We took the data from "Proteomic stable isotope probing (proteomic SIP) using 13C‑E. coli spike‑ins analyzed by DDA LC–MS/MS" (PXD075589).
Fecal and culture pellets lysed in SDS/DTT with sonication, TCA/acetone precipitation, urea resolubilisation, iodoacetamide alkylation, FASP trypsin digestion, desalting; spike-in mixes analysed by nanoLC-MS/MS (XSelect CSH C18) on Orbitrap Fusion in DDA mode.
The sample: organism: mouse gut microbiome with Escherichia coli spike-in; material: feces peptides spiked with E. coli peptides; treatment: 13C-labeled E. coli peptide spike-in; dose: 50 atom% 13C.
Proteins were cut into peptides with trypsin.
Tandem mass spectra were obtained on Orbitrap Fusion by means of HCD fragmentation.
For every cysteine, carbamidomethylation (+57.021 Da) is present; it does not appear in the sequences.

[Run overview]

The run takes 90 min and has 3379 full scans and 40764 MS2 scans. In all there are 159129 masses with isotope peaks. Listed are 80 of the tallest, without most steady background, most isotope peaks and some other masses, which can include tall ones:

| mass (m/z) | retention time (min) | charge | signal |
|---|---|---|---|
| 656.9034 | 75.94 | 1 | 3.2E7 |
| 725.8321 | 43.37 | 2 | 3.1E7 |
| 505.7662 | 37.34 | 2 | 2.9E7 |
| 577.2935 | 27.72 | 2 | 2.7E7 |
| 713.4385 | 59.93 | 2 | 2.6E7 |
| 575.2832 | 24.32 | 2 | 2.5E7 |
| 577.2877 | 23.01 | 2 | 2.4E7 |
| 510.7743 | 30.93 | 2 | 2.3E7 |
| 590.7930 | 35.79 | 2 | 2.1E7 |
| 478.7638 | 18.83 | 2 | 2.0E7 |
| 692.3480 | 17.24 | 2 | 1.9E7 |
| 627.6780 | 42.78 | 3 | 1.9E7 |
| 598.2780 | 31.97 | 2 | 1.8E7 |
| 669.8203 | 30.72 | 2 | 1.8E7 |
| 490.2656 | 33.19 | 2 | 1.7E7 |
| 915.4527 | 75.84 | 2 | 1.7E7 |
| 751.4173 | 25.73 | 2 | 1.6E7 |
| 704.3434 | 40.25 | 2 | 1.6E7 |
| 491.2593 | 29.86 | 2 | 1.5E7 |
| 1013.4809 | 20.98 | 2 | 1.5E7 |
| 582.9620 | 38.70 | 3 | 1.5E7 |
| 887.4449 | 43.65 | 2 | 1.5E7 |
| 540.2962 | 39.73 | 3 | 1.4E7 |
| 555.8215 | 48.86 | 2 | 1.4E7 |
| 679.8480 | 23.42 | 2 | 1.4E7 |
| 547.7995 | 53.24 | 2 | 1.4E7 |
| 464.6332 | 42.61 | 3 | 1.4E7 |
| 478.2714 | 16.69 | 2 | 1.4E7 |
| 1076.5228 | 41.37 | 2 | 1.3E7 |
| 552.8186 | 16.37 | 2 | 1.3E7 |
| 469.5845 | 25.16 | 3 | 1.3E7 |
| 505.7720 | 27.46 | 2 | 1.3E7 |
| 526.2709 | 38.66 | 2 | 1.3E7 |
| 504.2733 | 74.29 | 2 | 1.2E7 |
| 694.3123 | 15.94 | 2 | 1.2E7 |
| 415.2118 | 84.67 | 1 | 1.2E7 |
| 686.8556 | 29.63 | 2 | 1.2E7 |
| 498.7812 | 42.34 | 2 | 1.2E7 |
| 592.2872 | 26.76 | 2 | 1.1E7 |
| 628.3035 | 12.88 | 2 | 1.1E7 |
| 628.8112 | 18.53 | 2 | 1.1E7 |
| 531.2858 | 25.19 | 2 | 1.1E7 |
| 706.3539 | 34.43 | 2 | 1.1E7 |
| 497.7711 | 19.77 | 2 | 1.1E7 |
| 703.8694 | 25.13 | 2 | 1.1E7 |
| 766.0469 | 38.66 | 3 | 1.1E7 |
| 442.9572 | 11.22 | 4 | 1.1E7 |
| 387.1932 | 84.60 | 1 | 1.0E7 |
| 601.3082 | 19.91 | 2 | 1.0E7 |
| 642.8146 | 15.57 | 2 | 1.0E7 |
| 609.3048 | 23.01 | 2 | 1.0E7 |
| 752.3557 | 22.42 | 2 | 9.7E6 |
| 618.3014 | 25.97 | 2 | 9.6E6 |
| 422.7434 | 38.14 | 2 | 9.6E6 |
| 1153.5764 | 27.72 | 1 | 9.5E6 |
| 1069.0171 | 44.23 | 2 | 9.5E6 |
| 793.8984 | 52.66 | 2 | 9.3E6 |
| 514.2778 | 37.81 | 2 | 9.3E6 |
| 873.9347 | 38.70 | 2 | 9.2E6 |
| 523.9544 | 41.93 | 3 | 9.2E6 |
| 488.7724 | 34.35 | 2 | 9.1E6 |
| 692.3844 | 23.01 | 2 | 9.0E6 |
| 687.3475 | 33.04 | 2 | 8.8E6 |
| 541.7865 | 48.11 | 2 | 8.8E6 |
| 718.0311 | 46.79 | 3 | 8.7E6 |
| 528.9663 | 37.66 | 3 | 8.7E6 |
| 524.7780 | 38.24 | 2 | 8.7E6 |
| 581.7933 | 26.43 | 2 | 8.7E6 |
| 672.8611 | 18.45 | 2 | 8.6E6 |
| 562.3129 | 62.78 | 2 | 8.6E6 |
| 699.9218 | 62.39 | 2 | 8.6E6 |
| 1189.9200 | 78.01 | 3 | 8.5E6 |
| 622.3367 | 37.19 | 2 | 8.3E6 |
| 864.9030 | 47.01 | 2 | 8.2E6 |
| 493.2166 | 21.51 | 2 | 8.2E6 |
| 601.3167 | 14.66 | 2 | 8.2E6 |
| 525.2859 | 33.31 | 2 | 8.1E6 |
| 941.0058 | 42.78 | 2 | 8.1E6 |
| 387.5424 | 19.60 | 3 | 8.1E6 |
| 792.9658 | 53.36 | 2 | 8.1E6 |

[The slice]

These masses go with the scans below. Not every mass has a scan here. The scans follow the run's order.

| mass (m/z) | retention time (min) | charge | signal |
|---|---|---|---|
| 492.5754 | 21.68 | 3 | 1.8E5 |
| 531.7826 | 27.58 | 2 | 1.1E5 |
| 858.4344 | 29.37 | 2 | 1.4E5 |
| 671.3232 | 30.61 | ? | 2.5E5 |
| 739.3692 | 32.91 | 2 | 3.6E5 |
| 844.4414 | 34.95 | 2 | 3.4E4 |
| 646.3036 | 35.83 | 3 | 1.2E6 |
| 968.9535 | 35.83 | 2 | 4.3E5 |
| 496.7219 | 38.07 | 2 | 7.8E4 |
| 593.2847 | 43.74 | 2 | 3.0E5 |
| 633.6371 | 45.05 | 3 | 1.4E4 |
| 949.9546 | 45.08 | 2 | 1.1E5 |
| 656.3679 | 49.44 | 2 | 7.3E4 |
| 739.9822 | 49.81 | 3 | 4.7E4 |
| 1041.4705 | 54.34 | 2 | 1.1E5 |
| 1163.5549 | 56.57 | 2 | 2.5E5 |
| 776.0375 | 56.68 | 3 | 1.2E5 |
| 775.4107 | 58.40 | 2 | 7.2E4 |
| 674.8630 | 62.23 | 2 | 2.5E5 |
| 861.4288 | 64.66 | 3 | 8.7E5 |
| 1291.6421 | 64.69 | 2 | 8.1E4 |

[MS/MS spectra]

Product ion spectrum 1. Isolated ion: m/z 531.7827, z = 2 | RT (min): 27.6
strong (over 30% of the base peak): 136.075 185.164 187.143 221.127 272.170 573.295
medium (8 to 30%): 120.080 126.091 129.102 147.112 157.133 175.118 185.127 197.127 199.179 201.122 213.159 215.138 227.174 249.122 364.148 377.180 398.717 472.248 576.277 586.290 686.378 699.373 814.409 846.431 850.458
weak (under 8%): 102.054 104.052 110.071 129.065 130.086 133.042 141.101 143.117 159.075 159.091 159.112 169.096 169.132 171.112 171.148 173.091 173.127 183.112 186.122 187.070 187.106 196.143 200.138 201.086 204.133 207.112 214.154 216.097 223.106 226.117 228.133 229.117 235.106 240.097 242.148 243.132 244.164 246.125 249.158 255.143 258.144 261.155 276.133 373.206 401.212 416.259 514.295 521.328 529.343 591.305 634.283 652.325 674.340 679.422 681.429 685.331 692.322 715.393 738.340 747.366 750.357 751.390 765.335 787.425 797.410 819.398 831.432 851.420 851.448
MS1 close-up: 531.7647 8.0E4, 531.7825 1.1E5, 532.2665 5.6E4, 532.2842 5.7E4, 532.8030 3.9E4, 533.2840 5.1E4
Labelled peaks: 175.118 = y1, 272.170 = y2, 401.212 = y3, 472.248 = y4, 573.295 = y5, 686.378 = y6, 249.122 = b2, 377.180 = b3, 591.305 = b5, 255.143 = y2-NH3, 797.410 = y7-NH3, 398.717 = y7-H2O++, 221.127 = a2, 102.054 = imm(E), 120.080 = imm(F)
Ranking: {"TFQLTAEPR": "confident"}

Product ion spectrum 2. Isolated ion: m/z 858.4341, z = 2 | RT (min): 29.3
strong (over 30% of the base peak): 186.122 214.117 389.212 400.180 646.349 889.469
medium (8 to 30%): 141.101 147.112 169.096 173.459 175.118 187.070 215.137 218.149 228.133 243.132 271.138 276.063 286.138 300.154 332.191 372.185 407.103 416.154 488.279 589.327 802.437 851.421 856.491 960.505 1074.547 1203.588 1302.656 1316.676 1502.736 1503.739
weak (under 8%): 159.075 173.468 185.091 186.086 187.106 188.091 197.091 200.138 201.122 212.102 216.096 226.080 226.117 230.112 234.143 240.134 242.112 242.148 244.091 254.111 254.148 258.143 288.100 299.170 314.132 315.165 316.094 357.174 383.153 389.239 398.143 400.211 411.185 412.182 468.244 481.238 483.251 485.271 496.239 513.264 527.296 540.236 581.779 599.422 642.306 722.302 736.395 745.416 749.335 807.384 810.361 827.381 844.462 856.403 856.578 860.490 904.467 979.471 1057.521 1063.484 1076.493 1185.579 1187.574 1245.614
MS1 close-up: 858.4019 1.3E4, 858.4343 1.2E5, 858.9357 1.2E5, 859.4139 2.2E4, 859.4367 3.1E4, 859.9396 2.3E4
Labelled peaks: 147.112 = y1, 218.149 = y2, 332.191 = y3, 389.212 = y4, 488.279 = y5, 589.327 = y6, 646.349 = y7, 745.416 = y8, 802.437 = y9, 889.469 = y10, 960.505 = y11, 1074.547 = y12, 1203.588 = y13, 1316.676 = y14, 1502.736 = y16, 214.117 = b2, 271.138 = b3, 400.180 = b4, 513.264 = b5, 642.306 = b6, 827.381 = b8, 200.138 = y2-H2O, 201.122 = y2-NH3, 315.165 = y3-NH3, 372.185 = y4-NH3, 1057.521 = y12-NH3, 1185.579 = y13-H2O, 197.091 = b2-NH3, 254.111 = b3-NH3, 383.153 = b4-NH3, 496.239 = b5-NH3, 810.361 = b8-NH3, 186.122 = a2, 485.271 = a5, 159.075 = int(AS), 186.086 = int(NA), 187.070 = int(GE), 215.137 = int(EL-CO), 216.096 = int(ASG), 226.080 = int(EN-H2O), 240.134 = int(VGT-H2O), 243.132 = int(EL), 244.091 = int(EN), 258.143 = int(VGT), 286.138 = int(VGE), 300.154 = int(GEL), 357.174 = int(LEN), 1503.739 = y16 13C
Ranking: {"NVGELENASGVGTVGNAK": "confident"}

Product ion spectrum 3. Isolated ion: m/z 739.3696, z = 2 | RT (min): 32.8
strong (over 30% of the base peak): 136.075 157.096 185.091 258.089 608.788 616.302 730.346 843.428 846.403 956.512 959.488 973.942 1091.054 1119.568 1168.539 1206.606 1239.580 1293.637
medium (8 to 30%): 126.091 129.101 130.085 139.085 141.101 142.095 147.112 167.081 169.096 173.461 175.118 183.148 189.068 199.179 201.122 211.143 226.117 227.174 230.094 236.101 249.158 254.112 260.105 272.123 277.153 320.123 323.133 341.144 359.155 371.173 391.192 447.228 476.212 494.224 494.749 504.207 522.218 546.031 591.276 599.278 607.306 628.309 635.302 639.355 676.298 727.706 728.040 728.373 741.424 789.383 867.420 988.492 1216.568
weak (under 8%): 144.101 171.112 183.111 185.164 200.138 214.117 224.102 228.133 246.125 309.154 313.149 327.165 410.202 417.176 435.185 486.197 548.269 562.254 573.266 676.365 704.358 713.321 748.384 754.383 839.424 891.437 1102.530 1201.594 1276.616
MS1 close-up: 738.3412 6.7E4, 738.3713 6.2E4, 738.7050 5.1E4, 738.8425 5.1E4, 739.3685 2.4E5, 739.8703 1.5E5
Labelled peaks: 175.118 = y1, 391.192 = y3, 616.302 = y5, 730.346 = y6, 843.428 = y7, 956.512 = y8, 1119.568 = y9, 1206.606 = y10, 1293.637 = y11, 185.091 = b2, 272.123 = b3, 359.155 = b4, 522.218 = b5, 635.302 = b6, 748.384 = b7, 959.488 = b9, 599.278 = y5-NH3, 713.321 = y6-NH3, 1276.616 = y11-NH3, 167.081 = b2-H2O, 254.112 = b3-H2O, 341.144 = b4-H2O, 504.207 = b5-H2O, 157.096 = a2, 494.224 = a5, 607.306 = a6, 199.179 = int(LL-CO), 200.138 = int(LN-CO), 226.117 = int(PQ), 227.174 = int(LL), 228.133 = int(LN), 249.158 = int(YL-CO), 277.153 = int(YL), 313.149 = int(PQS), 435.185 = int(PSSY), 548.269 = int(PSSYL), 136.075 = imm(Y)
Ranking: {"SPSSYLLNPQSER": "confident"}

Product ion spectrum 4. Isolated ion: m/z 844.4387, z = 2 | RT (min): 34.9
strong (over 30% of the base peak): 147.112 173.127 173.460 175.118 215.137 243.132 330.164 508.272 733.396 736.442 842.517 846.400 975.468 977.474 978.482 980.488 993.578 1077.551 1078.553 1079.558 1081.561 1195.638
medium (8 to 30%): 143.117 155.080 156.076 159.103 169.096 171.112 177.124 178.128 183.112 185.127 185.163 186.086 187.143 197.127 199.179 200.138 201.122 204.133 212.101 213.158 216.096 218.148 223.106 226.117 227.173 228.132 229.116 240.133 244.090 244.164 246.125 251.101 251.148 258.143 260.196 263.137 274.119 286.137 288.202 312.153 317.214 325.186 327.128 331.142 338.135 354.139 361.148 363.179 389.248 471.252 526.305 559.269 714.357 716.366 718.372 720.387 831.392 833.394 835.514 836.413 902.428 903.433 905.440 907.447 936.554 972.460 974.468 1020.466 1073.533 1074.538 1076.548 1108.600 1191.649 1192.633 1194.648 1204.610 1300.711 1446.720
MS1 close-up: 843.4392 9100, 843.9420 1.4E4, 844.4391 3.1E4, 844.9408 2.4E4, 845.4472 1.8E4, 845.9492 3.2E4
Labelled peaks: 175.118 = y1, 288.202 = y2, 389.248 = y3, 526.305 = y4, 736.442 = y6, 835.514 = y7, 936.554 = y8, 993.578 = y9, 1108.600 = y10, 1195.638 = y11, 243.132 = b2, 330.164 = b3, 714.357 = y13-H2O++, 312.153 = b3-H2O, 215.137 = a2, 240.133 = int(GTV-H2O), 258.143 = int(GTV), 338.135 = int(SYS)
Ranking: {"IESYSDGTVPLHTLR": "confident"}

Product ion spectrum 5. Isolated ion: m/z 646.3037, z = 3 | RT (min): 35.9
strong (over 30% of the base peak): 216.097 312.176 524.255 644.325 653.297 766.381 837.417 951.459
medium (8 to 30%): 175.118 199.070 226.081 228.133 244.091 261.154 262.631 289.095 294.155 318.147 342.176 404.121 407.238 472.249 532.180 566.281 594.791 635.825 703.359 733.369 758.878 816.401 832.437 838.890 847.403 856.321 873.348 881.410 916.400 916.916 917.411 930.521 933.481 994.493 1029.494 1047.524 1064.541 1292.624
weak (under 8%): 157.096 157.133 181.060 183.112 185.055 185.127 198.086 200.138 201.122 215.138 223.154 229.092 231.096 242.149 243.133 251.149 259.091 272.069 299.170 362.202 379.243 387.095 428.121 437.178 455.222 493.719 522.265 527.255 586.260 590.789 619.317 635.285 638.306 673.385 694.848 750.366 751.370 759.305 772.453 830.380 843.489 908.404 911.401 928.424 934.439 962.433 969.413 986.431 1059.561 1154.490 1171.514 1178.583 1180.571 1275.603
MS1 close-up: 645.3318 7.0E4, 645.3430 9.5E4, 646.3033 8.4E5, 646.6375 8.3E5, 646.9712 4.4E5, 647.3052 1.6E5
Labelled peaks: 175.118 = y1, 312.176 = y2, 524.255 = y4, 262.631 = y4++, 653.297 = y5, 766.381 = y6, 837.417 = y7, 951.459 = y8, 1064.541 = y9, 1178.583 = y10, 1292.624 = y11, 703.359 = y12++, 847.403 = y14++, 244.091 = b2, 404.121 = b3, 532.180 = b4, 759.305 = b6, 873.348 = b7, 986.431 = b8, 1171.514 = b10, 635.285 = y5-H2O, 318.147 = y5-H2O++, 934.439 = y8-NH3, 1047.524 = y9-NH3, 1275.603 = y11-NH3, 638.306 = y11-NH3++, 694.848 = y12-NH3++, 758.878 = y13-NH3++, 838.890 = y14-NH3++, 226.081 = b2-H2O, 387.095 = b3-NH3, 856.321 = b7-NH3, 969.413 = b8-NH3, 1154.490 = b10-NH3, 216.097 = a2, 157.133 = int(AL-CO), 185.127 = int(AL), 200.138 = int(LN-CO), 215.138 = int(LE-CO), 228.133 = int(LN), 229.092 = int(NN), 242.149 = int(QL), 243.133 = int(LE), 289.095 = int(CQ), 299.170 = int(LNA), 342.176 = int(LNN)
Ranking: {"NECQLNNLNALEPDHR": "confident"}

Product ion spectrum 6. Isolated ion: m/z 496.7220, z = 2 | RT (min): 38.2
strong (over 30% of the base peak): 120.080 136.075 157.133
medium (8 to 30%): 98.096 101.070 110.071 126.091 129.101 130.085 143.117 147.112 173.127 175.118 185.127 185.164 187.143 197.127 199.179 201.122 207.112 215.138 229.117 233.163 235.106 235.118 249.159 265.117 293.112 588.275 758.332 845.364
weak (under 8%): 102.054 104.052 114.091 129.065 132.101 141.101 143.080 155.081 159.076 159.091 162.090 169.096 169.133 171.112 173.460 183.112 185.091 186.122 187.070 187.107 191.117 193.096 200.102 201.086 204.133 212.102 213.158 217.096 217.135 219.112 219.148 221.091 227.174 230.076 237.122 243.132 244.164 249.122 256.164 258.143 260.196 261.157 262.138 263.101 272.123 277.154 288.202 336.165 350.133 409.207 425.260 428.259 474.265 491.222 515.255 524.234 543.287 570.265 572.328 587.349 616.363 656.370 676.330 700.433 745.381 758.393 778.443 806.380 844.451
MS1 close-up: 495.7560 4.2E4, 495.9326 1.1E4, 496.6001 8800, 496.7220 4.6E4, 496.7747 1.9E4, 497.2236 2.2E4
Labelled peaks: 147.112 = y1, 262.138 = y2, 409.207 = y3, 524.234 = y4, 758.332 = y6, 845.364 = y7, 235.106 = b2, 129.101 = y1-H2O, 130.085 = y1-NH3, 217.096 = b2-H2O, 207.112 = a2, 350.133 = int(SFD), 120.080 = imm(F)
Ranking: {"FSSFDFDK": "confident"}

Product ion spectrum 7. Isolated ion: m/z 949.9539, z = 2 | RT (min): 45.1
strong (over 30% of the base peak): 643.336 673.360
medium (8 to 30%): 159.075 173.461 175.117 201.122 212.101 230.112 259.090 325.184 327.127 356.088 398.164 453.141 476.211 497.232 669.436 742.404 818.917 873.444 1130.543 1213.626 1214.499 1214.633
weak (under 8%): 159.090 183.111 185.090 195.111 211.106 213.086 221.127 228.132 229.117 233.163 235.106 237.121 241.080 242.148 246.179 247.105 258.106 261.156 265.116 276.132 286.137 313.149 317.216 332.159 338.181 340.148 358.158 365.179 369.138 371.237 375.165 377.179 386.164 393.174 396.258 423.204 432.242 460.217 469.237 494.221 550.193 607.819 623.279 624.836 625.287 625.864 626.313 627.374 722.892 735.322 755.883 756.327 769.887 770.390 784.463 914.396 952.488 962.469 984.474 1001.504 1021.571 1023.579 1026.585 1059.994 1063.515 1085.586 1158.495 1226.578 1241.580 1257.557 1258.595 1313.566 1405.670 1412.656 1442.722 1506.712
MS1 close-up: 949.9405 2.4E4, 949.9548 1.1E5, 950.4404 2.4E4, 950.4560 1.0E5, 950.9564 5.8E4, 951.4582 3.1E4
Labelled peaks: 246.179 = y2, 317.216 = y3, 432.242 = y4, 643.336 = y6, 742.404 = y7, 873.444 = y8, 1001.504 = y9, 1130.543 = y10, 1258.595 = y11, 1405.670 = y12, 1506.712 = y13, 159.075 = b2, 230.112 = b3, 393.174 = b4, 494.221 = b5, 626.313 = y6-NH3, 984.474 = y9-NH3, 1241.580 = y11-NH3, 212.101 = b3-H2O, 375.165 = b4-H2O, 476.211 = b5-H2O, 623.279 = b6-H2O, 365.179 = a4, 286.137 = int(DAV), 327.127 = int(PND), 377.179 = int(TFQ), 386.164 = int(QEQ), 398.164 = int(PNDA), 497.232 = int(PNDAV)
Ranking: {"TGAYTFQEQMVPNDAVK": "confident"}

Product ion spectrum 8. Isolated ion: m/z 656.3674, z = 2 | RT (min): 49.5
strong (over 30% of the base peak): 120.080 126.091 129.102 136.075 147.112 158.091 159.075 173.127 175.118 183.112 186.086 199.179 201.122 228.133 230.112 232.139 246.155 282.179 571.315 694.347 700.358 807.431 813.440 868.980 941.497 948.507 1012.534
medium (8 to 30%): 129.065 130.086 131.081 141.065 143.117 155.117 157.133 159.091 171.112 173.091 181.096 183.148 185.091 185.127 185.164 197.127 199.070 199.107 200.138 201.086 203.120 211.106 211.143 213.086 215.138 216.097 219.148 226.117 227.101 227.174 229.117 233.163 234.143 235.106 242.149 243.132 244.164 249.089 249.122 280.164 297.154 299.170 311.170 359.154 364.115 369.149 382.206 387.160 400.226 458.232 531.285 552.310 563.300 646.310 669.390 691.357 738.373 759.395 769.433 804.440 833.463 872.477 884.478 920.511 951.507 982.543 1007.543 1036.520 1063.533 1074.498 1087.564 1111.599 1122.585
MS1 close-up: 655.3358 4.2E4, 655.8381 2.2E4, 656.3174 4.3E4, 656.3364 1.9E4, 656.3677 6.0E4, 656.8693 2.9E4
Labelled peaks: 175.118 = y1, 246.155 = y2, 458.232 = y4, 571.315 = y5, 700.358 = y6, 813.440 = y7, 884.478 = y8, 941.497 = y9, 1012.534 = y10, 1111.599 = y11, 201.122 = b2, 158.091 = y1-NH3, 183.112 = b2-H2O, 282.179 = b3-H2O, 173.127 = a2, 228.133 = int(VAG), 242.149 = int(GAL), 299.170 = int(VAGA)
Ranking: {"VTVAGALELPDAR": "confident"}

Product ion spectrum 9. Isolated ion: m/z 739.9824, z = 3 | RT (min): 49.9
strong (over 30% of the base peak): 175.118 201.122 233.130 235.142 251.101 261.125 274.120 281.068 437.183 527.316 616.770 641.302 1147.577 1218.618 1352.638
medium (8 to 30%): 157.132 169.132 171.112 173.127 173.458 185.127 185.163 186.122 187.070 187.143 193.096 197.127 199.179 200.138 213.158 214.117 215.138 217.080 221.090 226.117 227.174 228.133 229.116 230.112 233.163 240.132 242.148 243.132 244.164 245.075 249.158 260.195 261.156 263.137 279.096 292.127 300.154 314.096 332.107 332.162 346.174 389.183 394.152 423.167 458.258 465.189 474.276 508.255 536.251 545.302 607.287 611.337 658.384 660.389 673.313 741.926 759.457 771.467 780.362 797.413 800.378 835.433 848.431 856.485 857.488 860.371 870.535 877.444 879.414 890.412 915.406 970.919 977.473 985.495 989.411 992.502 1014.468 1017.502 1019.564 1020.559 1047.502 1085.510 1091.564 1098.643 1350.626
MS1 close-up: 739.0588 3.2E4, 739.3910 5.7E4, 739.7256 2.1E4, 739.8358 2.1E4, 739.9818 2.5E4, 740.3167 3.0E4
Labelled peaks: 673.313 = y5, 780.362 = y13++, 890.412 = y15++, 279.096 = b2, 251.101 = a2
Ranking: {"DYCGYGTQEDKEVTDYFK": "unlikely"}

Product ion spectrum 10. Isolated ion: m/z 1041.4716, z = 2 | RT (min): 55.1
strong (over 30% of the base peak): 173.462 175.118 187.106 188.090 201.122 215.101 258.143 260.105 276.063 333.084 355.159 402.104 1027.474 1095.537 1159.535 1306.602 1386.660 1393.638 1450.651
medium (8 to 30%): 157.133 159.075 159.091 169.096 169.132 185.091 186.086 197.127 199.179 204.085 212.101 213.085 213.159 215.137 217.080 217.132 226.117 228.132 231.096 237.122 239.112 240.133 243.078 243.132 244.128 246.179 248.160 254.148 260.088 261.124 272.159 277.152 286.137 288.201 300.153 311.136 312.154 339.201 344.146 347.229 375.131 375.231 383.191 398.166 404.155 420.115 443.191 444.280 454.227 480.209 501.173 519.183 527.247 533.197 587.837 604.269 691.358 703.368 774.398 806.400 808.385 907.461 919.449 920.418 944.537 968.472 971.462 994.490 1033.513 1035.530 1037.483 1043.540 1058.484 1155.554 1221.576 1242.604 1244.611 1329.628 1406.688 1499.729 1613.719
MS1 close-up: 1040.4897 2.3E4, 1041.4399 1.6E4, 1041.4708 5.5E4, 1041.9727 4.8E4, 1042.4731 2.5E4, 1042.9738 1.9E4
Labelled peaks: 175.118 = y1, 288.201 = y2, 375.231 = y3, 971.462 = y8, 1058.484 = y9, 1159.535 = y10, 1306.602 = y11, 1393.638 = y12, 1450.651 = y13, 260.105 = b2, 375.131 = b3, 519.183 = b5, 907.461 = y8-CH4SO, 994.490 = y9-CH4SO, 1095.537 = y10-CH4SO, 1242.604 = y11-CH4SO, 1329.628 = y12-CH4SO, 1386.660 = y13-CH4SO, 501.173 = b5-H2O, 240.133 = int(GSL-H2O), 258.143 = int(GSL), 260.088 = int(DGS), 333.084 = int(CDG), 420.115 = int(CDGS)
Ranking: {"VCDGSLGSFTSTSNFM(+15.99)SIR": "confident"}

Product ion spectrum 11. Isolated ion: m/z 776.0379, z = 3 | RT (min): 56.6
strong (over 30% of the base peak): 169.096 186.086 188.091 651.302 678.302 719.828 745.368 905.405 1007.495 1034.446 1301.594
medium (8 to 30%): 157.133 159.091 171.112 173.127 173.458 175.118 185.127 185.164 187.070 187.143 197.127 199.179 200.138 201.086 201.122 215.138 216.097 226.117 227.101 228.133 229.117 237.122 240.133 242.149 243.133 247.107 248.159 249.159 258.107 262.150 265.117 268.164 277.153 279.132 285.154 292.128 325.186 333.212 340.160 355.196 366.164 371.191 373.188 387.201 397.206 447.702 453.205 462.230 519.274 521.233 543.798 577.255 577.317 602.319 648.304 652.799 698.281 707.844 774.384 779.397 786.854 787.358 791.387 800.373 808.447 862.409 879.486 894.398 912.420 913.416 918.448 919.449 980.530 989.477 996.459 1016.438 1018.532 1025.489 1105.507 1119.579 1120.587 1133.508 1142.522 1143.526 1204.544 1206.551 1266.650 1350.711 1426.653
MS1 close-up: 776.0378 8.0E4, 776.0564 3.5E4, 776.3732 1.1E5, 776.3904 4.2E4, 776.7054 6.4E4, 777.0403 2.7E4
Labelled peaks: 333.212 = y3, 519.274 = y5, 745.368 = y7, 373.188 = y7++, 905.405 = y8, 453.205 = y8++, 1034.446 = y9, 1133.508 = y10, 1204.544 = y11, 1301.594 = y12, 651.302 = y12++, 707.844 = y13++, 265.117 = b2, 698.281 = b6, 1025.489 = b9, 1016.438 = y9-H2O, 247.107 = b2-H2O, 894.398 = b8-H2O, 237.122 = a2, 268.164 = int(PAV), 397.206 = int(PAVE)
Ranking: {"YTMSSQLTLPAVECPEGESVK": "confident"}

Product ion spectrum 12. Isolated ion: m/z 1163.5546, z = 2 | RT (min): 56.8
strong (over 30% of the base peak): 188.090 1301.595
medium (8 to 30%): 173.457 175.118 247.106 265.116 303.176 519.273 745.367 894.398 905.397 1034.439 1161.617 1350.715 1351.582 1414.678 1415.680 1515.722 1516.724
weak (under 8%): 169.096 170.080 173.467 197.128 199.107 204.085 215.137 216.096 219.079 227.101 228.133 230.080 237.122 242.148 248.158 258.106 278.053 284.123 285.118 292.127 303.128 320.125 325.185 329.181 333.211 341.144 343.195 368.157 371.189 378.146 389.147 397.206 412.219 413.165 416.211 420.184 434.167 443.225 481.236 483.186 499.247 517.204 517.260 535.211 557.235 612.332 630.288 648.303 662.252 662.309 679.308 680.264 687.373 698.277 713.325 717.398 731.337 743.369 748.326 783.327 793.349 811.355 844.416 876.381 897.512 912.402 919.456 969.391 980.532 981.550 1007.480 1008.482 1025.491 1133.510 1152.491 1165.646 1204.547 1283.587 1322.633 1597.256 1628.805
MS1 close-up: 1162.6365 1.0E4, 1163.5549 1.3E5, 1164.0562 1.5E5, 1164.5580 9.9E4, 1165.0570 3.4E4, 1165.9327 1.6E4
Same neutral mass as scan 11, at another charge and at about the same time. Shared peaks include that scan's y3, y5, y7, y8, y9, y10, y11 and y12.
Labelled peaks: 333.211 = y3, 519.273 = y5, 745.367 = y7, 905.397 = y8, 1034.439 = y9, 1133.510 = y10, 1204.547 = y11, 1301.595 = y12, 1414.678 = y13, 1515.722 = y14, 1628.805 = y15, 265.116 = b2, 483.186 = b4, 698.277 = b6, 811.355 = b7, 912.402 = b8, 1025.491 = b9, 1283.587 = y12-H2O, 247.106 = b2-H2O, 378.146 = b3-H2O, 680.264 = b6-H2O, 793.349 = b7-H2O, 894.398 = b8-H2O, 1007.480 = b9-H2O, 237.122 = a2, 284.123 = int(PEG), 285.118 = int(SSQ-H2O), 303.128 = int(SSQ), 320.125 = int(TMS), 325.185 = int(QLT-H2O), 329.181 = int(SQL), 343.195 = int(QLT), 389.147 = int(VEC), 397.206 = int(PAVE), 413.165 = int(PEGE), 416.211 = int(SSQL), 434.167 = int(MSSQ), 557.235 = int(PAVEC), 1415.680 = y13 13C, 1516.724 = y14 13C
Ranking: {"YTMSSQLTLPAVECPEGESVK": "confident"}

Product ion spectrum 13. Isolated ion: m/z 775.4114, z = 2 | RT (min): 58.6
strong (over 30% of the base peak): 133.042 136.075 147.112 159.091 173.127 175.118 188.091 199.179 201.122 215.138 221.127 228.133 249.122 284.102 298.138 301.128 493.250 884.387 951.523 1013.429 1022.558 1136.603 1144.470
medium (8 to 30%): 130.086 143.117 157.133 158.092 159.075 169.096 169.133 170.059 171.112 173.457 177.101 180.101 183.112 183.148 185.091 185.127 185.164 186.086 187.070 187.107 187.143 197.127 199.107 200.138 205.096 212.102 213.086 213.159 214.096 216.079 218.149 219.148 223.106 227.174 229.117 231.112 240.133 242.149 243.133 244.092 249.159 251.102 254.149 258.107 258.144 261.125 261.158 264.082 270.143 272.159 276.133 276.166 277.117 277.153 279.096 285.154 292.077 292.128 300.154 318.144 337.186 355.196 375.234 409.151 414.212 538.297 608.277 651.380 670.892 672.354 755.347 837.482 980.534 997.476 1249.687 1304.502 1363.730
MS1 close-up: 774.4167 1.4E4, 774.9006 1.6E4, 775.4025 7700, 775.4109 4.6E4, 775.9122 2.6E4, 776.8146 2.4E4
Labelled peaks: 175.118 = y1, 276.166 = y2, 375.234 = y3, 538.297 = y4, 651.380 = y5, 837.482 = y7, 951.523 = y8, 1022.558 = y9, 1136.603 = y10, 1249.687 = y11, 1363.730 = y12, 301.128 = b2, 414.212 = b3, 158.092 = y1-NH3, 284.102 = b2-NH3, 136.075 = imm(Y), 159.091 = imm(W)
Ranking: {"WNLNANSVIYVTR": "confident"}

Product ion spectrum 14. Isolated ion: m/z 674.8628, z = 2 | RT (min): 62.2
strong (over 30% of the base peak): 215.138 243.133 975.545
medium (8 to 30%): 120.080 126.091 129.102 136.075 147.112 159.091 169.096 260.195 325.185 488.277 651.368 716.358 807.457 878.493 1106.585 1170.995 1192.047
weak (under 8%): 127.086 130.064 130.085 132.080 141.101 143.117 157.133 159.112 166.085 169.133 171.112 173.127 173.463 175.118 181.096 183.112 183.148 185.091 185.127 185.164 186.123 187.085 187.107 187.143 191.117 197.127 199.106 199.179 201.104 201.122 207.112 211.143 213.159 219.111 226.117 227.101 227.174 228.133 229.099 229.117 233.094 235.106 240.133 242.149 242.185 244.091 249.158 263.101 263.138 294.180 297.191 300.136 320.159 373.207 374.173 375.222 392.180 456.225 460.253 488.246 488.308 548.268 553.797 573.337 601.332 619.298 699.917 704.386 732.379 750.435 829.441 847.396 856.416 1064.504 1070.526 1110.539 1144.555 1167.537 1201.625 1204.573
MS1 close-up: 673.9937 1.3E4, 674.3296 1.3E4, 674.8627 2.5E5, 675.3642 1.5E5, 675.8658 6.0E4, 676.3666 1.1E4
Labelled peaks: 147.112 = y1, 260.195 = y2, 375.222 = y3, 488.308 = y4, 651.368 = y5, 750.435 = y6, 807.457 = y7, 878.493 = y8, 975.545 = y9, 488.277 = y9++, 1106.585 = y10, 553.797 = y10++, 243.133 = b2, 374.173 = b3, 129.102 = y1-H2O, 130.085 = y1-NH3, 242.185 = y2-H2O, 215.138 = a2, 141.101 = int(PA-CO), 169.096 = int(PA), 201.104 = int(MP-CO), 201.122 = int(ID-CO), 226.117 = int(PAG), 228.133 = int(AGV), 229.099 = int(MP), 229.117 = int(ID), 263.138 = int(VY), 300.136 = int(MPA), 320.159 = int(GVY), 325.185 = int(PAGV), 392.180 = int(YID), 488.246 = int(PAGVY), 601.332 = int(PAGVYI), 136.075 = imm(Y)
Ranking: {"LEMPAGVYIDIK": "possible", "IEMPAGVYIDIK": "possible"}

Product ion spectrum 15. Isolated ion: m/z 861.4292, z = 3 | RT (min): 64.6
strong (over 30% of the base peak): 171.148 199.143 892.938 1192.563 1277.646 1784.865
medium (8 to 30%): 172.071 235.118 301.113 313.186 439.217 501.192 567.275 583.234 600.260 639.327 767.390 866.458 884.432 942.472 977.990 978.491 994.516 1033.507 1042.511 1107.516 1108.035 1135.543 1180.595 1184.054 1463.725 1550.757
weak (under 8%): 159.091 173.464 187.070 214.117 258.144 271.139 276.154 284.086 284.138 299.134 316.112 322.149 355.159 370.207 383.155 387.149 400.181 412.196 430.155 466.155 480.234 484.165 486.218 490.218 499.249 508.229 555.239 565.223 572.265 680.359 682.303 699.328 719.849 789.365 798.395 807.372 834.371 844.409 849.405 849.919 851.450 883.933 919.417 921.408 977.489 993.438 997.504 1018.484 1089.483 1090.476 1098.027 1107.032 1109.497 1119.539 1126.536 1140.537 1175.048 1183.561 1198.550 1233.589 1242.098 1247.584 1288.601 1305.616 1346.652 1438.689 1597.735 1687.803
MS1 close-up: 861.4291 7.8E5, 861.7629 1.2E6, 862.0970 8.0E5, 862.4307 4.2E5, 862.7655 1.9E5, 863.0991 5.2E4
Labelled peaks: 276.154 = y2, 439.217 = y3, 567.275 = y4, 284.138 = y4++, 680.359 = y5, 767.390 = y6, 866.458 = y7, 994.516 = y8, 1180.595 = y9, 1277.646 = y10, 639.327 = y10++, 1463.725 = y11, 1550.757 = y12, 1687.803 = y13, 844.409 = y13++, 1784.865 = y14, 892.938 = y14++, 942.472 = y15++, 977.990 = y16++, 1042.511 = y17++, 1107.032 = y18++, 1135.543 = y19++, 1192.563 = y20++, 1242.098 = y21++, 199.143 = b2, 313.186 = b3, 370.207 = b4, 499.249 = b5, 699.328 = b7, 798.395 = b8, 1119.539 = b11, 1305.616 = b12, 258.144 = y2-H2O, 977.489 = y8-NH3, 883.933 = y14-H2O++, 884.432 = y14-NH3++, 1033.507 = y17-H2O++, 1098.027 = y18-H2O++, 1126.536 = y19-H2O++, 1183.561 = y20-H2O++, 1184.054 = y20-NH3++, 1233.589 = y21-NH3++, 682.303 = b7-NH3, 1288.601 = b12-NH3, 171.148 = a2, 172.071 = int(NG), 187.070 = int(GE), 214.117 = int(VN), 235.118 = int(PH), 271.139 = int(VNG), 301.113 = int(NGE), 316.112 = int(GEE), 322.149 = int(PHS), 387.149 = int(GEEA), 400.181 = int(VNGE), 412.196 = int(PWQ), 430.155 = int(NGEE), 508.229 = int(PHSW), 159.091 = imm(W), 978.491 = y16++ 13C
Ranking: {"VVNGEEAVPHSWPWQVSLQYEK": "confident"}

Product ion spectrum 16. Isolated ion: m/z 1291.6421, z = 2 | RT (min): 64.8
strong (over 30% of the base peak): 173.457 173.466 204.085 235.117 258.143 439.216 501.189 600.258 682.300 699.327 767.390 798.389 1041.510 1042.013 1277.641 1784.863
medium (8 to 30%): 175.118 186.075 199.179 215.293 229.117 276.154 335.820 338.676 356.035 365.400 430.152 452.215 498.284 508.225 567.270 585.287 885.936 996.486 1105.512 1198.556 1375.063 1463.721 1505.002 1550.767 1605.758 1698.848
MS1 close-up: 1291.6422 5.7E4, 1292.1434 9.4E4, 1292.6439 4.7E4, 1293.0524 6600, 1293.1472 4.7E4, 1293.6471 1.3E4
Same neutral mass as scan 15, in a different charge state and at about the same time. Shared peaks include scan 15's y2, y3, y4, y6, y10, y11, y12 and y14.
Labelled peaks: 276.154 = y2, 439.216 = y3, 567.270 = y4, 767.390 = y6, 1277.641 = y10, 1463.721 = y11, 1550.767 = y12, 1784.863 = y14, 699.327 = b7, 798.389 = b8, 258.143 = y2-H2O, 682.300 = b7-NH3, 430.152 = int(NGEE), 508.225 = int(PHSW)
Ranking: {"VVNGEEAVPHSWPWQVSLQYEK": "probable"}

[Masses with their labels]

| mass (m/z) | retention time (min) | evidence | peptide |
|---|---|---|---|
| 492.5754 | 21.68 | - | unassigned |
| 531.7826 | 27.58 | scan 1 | TFQLTAEPR |
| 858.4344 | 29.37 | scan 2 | NVGELENASGVGTVGNAK |
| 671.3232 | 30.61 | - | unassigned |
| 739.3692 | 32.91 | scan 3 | SPSSYLLNPQSER |
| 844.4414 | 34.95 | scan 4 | IESYSDGTVPLHTLR |
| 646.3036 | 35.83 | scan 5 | NECQLNNLNALEPDHR |
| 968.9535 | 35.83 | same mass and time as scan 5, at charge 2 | NECQLNNLNALEPDHR |
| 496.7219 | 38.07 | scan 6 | FSSFDFDK |
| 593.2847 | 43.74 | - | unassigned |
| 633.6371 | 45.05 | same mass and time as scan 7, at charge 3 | TGAYTFQEQMVPNDAVK |
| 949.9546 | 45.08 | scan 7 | TGAYTFQEQMVPNDAVK |
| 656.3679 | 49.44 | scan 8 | VTVAGALELPDAR |
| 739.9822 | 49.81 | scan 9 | DYCGYGTQEDKEVTDYFK (only a guess) |
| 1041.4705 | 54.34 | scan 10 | VCDGSLGSFTSTSNFM(+15.99)SIR |
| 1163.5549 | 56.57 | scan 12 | YTMSSQLTLPAVECPEGESVK |
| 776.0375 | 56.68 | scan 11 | YTMSSQLTLPAVECPEGESVK |
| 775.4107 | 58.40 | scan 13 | WNLNANSVIYVTR |
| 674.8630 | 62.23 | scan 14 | LEMPAGVYIDIK (I or L uncertain) |
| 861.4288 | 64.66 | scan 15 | VVNGEEAVPHSWPWQVSLQYEK |
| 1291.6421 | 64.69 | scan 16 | VVNGEEAVPHSWPWQVSLQYEK |